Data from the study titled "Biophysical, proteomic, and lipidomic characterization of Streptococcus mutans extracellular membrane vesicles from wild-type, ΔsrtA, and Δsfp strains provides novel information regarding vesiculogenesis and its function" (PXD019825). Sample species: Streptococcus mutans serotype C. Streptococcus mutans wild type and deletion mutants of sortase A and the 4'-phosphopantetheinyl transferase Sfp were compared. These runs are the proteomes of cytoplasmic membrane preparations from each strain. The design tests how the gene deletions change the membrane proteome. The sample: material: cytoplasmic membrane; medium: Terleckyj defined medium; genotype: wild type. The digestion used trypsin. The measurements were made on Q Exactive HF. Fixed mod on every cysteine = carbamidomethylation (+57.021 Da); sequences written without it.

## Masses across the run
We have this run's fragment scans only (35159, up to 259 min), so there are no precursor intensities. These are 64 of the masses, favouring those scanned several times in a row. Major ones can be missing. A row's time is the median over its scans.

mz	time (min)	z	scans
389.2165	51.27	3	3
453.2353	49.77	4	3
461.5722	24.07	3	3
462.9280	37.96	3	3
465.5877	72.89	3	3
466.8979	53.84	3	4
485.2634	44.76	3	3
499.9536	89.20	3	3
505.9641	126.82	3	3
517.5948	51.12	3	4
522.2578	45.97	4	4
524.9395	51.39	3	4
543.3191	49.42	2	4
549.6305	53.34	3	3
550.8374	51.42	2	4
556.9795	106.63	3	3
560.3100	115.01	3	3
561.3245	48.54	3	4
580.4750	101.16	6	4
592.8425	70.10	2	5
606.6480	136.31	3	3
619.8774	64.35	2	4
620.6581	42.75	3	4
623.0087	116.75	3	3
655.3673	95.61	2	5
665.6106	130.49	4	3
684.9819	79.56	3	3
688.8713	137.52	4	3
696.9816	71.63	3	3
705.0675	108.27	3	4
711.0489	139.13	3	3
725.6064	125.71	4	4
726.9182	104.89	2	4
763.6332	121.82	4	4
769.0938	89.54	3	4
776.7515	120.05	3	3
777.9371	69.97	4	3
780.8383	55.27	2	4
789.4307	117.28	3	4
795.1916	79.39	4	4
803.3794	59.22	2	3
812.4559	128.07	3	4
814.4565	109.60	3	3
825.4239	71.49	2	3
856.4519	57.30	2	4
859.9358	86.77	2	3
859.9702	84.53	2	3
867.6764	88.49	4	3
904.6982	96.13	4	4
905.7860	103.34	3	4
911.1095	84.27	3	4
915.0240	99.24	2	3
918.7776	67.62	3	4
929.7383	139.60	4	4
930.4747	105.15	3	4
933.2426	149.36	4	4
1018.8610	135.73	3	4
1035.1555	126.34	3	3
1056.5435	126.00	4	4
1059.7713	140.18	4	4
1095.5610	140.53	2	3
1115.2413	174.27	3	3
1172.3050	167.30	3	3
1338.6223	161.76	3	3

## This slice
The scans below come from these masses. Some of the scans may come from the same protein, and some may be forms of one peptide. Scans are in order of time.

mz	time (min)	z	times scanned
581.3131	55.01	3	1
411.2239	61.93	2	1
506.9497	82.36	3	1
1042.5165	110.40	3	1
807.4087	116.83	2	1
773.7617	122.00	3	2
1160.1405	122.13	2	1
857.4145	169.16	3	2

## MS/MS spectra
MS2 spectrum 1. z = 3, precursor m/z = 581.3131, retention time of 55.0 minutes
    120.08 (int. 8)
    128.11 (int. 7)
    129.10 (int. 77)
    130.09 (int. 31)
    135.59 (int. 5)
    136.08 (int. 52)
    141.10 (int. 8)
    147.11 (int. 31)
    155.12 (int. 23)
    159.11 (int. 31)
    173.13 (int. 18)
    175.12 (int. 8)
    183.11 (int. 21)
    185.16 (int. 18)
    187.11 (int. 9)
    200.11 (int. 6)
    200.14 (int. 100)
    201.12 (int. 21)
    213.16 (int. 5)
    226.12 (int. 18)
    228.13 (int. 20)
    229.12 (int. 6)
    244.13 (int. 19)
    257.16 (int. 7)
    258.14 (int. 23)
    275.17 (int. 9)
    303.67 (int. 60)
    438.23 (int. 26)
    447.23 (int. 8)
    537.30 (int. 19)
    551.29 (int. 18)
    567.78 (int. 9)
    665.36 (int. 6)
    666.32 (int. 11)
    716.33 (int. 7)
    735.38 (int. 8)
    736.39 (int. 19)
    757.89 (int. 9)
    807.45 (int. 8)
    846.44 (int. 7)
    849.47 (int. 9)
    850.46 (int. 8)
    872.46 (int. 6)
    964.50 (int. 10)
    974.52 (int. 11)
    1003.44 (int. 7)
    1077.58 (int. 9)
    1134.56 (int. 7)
Proposed peptide: NIDKVAHDLAQVYQK (high)
Peaks accounted for:
* 200.14 = a2
* 129.10 = y1-H2O
* 136.08 = immonium Y
* 130.09 = y1-NH3
* 147.11 = y1
* 438.23 = y3
* 258.14 = y2-NH3
* 201.12 = int(ID-CO)
* 228.13 = b2
* 244.13 = int(DK)
* 537.30 = y4
* 736.39 = y6
* 551.29 = y9++
* 964.50 = y8
* 275.17 = y2
* 849.47 = y7
* 757.89 = y13++
* 1077.58 = b10
* 447.23 = b8++
* 257.16 = y2-H2O
* 665.36 = y5
* 229.12 = int(ID)

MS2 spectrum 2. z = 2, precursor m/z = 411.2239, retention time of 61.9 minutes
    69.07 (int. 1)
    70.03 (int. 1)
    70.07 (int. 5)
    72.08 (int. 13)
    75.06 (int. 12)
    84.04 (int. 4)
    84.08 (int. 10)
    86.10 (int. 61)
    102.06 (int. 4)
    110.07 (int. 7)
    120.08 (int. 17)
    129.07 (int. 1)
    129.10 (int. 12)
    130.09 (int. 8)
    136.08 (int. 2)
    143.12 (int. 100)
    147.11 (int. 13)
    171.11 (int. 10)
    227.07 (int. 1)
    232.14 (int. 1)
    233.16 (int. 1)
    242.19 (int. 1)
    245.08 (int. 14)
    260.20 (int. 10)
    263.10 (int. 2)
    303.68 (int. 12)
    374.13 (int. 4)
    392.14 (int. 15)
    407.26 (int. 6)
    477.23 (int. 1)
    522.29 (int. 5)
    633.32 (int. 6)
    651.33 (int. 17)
Proposed peptide: GIEDFIK (high)
Peaks accounted for:
* 143.12 = a2
* 86.10 = immonium L/I
* 651.33 = y5
* 120.08 = immonium F
* 392.14 = int(EDF)
* 245.08 = int(ED)
* 147.11 = y1
* 129.10 = y1-H2O
* 171.11 = b2
* 260.20 = y2
* 84.08 = immonium K-NH3
* 130.09 = y1-NH3
* 407.26 = y3
* 633.32 = y5-H2O
* 522.29 = y4
* 374.13 = int(EDF-H2O)
* 84.04 = immonium E-H2O
* 102.06 = immonium E
* 263.10 = int(DF)
* 242.19 = y2-H2O
* 227.07 = int(ED-H2O)

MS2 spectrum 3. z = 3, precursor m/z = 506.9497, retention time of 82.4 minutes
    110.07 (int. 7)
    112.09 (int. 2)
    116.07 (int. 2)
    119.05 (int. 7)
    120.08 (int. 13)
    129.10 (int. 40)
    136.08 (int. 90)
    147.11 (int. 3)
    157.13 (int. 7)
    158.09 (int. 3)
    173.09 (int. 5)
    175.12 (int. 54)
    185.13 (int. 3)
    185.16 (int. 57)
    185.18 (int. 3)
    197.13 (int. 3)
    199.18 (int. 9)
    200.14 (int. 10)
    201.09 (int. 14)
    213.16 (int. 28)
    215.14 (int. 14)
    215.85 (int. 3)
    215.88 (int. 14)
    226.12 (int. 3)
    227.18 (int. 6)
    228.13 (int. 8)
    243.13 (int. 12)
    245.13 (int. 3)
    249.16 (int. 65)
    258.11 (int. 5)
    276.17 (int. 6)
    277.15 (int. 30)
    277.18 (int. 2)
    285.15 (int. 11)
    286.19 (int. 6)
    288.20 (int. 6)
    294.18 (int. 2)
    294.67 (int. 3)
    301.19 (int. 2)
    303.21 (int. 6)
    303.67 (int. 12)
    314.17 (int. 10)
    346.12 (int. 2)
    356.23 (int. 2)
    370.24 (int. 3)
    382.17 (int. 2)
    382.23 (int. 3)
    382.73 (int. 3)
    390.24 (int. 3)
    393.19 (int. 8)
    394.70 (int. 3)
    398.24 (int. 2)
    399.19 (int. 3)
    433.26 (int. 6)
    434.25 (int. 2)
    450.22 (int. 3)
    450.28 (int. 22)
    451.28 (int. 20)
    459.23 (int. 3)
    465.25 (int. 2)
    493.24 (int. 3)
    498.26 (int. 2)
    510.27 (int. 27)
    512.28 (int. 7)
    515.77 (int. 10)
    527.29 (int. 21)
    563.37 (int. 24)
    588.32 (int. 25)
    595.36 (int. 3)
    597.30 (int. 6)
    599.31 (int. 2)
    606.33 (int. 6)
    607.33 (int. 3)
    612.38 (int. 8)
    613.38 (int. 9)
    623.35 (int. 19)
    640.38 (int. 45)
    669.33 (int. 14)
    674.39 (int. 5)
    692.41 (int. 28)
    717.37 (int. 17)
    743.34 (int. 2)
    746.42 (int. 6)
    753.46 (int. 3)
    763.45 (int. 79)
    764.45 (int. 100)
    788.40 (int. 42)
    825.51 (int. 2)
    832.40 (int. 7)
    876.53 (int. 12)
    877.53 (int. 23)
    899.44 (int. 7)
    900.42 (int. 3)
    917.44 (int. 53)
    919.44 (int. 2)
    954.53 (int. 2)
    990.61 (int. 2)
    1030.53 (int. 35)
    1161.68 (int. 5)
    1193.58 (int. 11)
Proposed peptide: VLLYLEAEHYLR (high)
Peaks accounted for:
* 136.08 = immonium Y
* 185.16 = a2
* 175.12 = y1
* 917.44 = y7
* 788.40 = y6
* 1030.53 = y8
* 213.16 = b2
* 588.32 = y4
* 717.37 = y5
* 1193.58 = y9
* 314.17 = int(LEA)
* 515.77 = y8++
* 110.07 = immonium H
* 899.44 = y7-H2O
* 288.20 = y2
* 597.30 = y9++
* 433.26 = y3-H2O
* 459.23 = y7++
* 294.67 = y4++
* 450.22 = y7-H2O++
* 900.42 = y7-NH3
* 390.24 = int(LLY)
* 394.70 = y6++
* 158.09 = y1-NH3
* 112.09 = immonium R-NH3

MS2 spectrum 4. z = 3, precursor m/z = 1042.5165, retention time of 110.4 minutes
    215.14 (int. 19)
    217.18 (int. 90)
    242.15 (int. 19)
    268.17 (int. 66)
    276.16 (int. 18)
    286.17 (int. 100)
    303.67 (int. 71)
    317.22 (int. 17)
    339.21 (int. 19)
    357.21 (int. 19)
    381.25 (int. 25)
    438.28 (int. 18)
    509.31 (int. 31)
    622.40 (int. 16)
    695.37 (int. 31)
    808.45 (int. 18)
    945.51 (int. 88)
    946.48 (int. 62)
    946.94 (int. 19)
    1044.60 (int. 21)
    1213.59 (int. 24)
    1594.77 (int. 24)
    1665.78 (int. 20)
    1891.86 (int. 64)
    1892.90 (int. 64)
Proposed peptide: ALTLAGIDYTTNPEDDYDLVHINTYGLK (fairly high)
Peaks accounted for:
* 286.17 = b3
* 945.51 = y8
* 268.17 = b3-H2O
* 695.37 = y6
* 509.31 = b6-H2O
* 381.25 = b4-H2O
* 1044.60 = y9
* 1665.78 = y14
* 242.15 = int(LAG)
* 215.14 = int(LT)
* 808.45 = y7
* 317.22 = y3
* 622.40 = b7-H2O

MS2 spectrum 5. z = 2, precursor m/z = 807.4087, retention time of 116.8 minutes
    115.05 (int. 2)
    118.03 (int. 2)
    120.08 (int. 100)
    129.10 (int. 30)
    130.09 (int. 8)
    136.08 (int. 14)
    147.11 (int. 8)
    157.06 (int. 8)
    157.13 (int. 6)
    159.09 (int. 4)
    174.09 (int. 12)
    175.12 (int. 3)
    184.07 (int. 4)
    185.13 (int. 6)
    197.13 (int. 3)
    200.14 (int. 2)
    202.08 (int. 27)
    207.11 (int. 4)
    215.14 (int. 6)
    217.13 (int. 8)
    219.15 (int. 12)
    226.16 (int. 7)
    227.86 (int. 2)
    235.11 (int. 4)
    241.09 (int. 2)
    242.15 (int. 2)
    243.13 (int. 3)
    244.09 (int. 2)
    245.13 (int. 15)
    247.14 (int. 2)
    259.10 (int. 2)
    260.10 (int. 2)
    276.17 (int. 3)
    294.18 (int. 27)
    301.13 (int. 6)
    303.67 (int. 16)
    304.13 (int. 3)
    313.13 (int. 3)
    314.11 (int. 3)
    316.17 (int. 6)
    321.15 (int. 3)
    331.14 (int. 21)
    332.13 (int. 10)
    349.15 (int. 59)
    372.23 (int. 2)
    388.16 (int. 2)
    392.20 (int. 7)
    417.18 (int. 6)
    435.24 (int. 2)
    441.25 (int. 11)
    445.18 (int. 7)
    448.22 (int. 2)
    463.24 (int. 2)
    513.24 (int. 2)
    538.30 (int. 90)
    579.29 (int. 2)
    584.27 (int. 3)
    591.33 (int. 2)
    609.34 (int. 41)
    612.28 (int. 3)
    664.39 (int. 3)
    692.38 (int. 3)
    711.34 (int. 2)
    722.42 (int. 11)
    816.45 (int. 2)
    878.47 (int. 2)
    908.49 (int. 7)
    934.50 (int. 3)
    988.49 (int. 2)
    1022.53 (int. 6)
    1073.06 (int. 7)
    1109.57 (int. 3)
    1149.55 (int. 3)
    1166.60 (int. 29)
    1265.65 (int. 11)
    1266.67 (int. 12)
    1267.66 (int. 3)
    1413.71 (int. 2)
Proposed peptide: NSFVGSNWIAPFFK (high)
Peaks accounted for:
* 120.08 = immonium F
* 538.30 = y4
* 349.15 = b3
* 609.34 = y5
* 129.10 = y1-H2O
* 1166.60 = y10
* 202.08 = b2
* 294.18 = y2
* 331.14 = b3-H2O
* 245.13 = int(PF)
* 174.09 = a2
* 219.15 = int(FV-CO)
* 1265.65 = y11
* 722.42 = y6
* 441.25 = y3
* 332.13 = b3-NH3
* 147.11 = y1
* 130.09 = y1-NH3
* 217.13 = int(PF-CO)
* 392.20 = int(PFF)
* 908.49 = y7
* 445.18 = int(GSNW)
* 316.17 = int(APF)
* 1022.53 = y8
* 185.13 = int(IA)
* 157.13 = int(IA-CO)
* 301.13 = int(NW)
* 184.07 = b2-H2O
* 207.11 = int(SF-CO)
* 235.11 = int(SF)
* 159.09 = immonium W
* 1109.57 = y9
* 276.17 = y2-H2O
* 321.15 = a3
* 247.14 = int(FV)
* 463.24 = int(APFF)
* 448.22 = b4
* 259.10 = int(GSN)
* 388.16 = int(SNW)

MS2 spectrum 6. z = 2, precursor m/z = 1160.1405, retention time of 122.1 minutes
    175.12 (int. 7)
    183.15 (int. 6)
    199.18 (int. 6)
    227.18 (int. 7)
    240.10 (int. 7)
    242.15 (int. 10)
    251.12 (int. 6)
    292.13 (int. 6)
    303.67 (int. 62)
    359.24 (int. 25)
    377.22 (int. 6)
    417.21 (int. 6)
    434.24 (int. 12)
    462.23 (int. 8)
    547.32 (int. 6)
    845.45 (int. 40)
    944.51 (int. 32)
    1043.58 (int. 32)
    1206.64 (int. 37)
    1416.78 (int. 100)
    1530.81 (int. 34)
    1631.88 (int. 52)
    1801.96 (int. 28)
Proposed peptide: LIAGYGITNPIYVVSNGIDLAR (high)
Peaks accounted for:
* 1416.78 = y13
* 1631.88 = y15
* 845.45 = y8
* 1206.64 = y11
* 1530.81 = y14
* 1043.58 = y10
* 944.51 = y9
* 359.24 = y3
* 242.15 = int(IAG)
* 227.18 = b2
* 175.12 = y1
* 292.13 = int(AGY)
* 199.18 = a2

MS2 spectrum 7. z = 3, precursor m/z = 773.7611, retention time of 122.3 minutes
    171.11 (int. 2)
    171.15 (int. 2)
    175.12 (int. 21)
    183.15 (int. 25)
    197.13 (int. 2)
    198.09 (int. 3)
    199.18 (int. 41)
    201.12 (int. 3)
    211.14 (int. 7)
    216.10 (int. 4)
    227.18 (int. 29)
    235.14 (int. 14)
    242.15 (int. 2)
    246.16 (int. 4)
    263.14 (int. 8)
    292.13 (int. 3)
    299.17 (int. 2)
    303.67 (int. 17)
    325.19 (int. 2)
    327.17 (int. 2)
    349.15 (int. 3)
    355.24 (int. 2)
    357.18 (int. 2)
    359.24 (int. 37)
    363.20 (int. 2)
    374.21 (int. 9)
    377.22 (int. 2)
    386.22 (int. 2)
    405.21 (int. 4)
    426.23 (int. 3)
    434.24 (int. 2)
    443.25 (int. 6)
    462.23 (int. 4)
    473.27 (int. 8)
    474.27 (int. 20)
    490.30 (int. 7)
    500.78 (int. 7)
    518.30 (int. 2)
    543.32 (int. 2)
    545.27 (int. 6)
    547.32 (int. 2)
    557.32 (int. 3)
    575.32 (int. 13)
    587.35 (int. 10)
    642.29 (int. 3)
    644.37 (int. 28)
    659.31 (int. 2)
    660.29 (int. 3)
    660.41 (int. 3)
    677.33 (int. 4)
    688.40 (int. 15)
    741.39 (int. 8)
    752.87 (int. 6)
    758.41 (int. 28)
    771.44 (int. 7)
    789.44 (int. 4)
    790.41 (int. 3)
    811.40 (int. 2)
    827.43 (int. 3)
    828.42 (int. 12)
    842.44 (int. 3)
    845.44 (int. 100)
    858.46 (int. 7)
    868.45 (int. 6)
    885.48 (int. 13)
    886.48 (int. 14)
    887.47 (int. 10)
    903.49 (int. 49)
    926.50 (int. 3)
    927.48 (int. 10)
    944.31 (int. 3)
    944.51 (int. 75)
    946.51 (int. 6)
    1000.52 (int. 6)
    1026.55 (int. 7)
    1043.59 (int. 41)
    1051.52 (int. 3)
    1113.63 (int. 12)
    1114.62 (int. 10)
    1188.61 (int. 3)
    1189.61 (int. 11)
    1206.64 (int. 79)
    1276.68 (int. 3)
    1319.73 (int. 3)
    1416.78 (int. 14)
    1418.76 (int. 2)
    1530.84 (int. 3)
Same neutral mass as scan 6, at another charge and at about the same time. Recurring here: scan 6's y1, y3, y8, y9, y10, y11, y13 and y14.
Proposed peptide: LIAGYGITNPIYVVSNGIDLAR (high)
Peaks accounted for:
* 845.44 = y8
* 1206.64 = y11
* 944.51 = y9
* 903.49 = b9
* 199.18 = a2
* 1043.59 = y10
* 359.24 = y3
* 227.18 = b2
* 644.37 = y6
* 758.41 = y7
* 183.15 = int(PI-CO)
* 175.12 = y1
* 474.27 = y4
* 688.40 = b7
* 886.48 = b9-H2O iso1
* 1416.78 = y13
* 235.14 = int(YV-CO)
* 885.48 = b9-H2O
* 575.32 = b6
* 1113.63 = b11
* 828.42 = y8-NH3
* 1189.61 = y11-NH3
* 927.48 = y9-NH3
* 587.35 = y5
* 374.21 = int(PIY)
* 263.14 = int(YV)
* 741.39 = y7-NH3
* 473.27 = int(PIYV)
* 490.30 = a5
* 771.44 = b8-H2O
* 1026.55 = y10-NH3
* 211.14 = int(PI)
* 216.10 = int(TN)
* 405.21 = int(IAGY)
* 789.44 = b8
* 246.16 = y2
* 1276.68 = b12
* 660.41 = a7
* 557.32 = b6-H2O
* 198.09 = int(TN-H2O)
* 426.23 = int(ITNP)
* 1319.73 = y12
* 292.13 = int(AGY)
* 926.50 = y9-H2O
* 827.43 = y8-H2O
* 349.15 = int(AGYG)
* 1530.84 = y14
* 355.24 = b4
* 547.32 = a6
* 518.30 = b5
* 325.19 = int(NPI)
* 242.15 = int(IAG)
* 171.11 = int(GI)

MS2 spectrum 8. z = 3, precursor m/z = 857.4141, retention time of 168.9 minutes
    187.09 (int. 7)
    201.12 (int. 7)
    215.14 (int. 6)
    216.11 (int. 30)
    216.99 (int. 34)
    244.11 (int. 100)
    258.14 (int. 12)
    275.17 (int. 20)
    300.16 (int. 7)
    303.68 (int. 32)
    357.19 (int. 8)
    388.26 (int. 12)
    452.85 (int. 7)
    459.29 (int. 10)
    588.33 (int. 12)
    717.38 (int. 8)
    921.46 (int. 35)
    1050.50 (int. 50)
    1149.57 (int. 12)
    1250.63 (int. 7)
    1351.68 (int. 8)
Proposed peptide: GWITDEAVEFATTVEGFEEAIQK (high)
Peaks accounted for:
* 244.11 = b2
* 1050.50 = y9
* 921.46 = y8
* 216.11 = a2
* 275.17 = y2
* 588.33 = y5
* 388.26 = y3
* 258.14 = y2-NH3
* 1149.57 = y10
* 459.29 = y4
* 717.38 = y6
* 357.19 = b3
* 1351.68 = y12
* 201.12 = int(TV)
* 1250.63 = y11
* 300.16 = int(EAV)
* 215.14 = int(IT)

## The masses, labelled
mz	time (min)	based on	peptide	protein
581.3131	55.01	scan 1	NIDKVAHDLAQVYQK	Glycosyltransferase (A0AAX1K2N6)
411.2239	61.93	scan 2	GIEDFIK	Glycosyltransferase (A0AAX1K2N6)
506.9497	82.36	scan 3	VLLYLEAEHYLR	Glycosyltransferase (A0AAX1K2N6)
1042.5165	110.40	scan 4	ALTLAGIDYTTNPEDDYDLVHINTYGLK	Glycosyltransferase (A0AAX1K2N6)
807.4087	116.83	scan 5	NSFVGSNWIAPFFK	Glycosyltransferase (A0AAX1K2N6)
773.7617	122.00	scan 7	LIAGYGITNPIYVVSNGIDLAR	Glycosyltransferase (A0AAX1K2N6)
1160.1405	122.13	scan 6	LIAGYGITNPIYVVSNGIDLAR	Glycosyltransferase (A0AAX1K2N6)
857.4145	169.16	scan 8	GWITDEAVEFATTVEGFEEAIQK	Glycosyltransferase (A0AAX1K2N6)

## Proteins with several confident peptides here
- Scans 1, 2, 3, 4, 5, 6, 7 and 8: 7 peptides of Glycosyltransferase (IGS65_000790, A0AAX1K2N6). These scans cover residues 3-14, 28-55, 83-96, 119-140, 175-181, 272-294 and 314-328 of its 332 residues.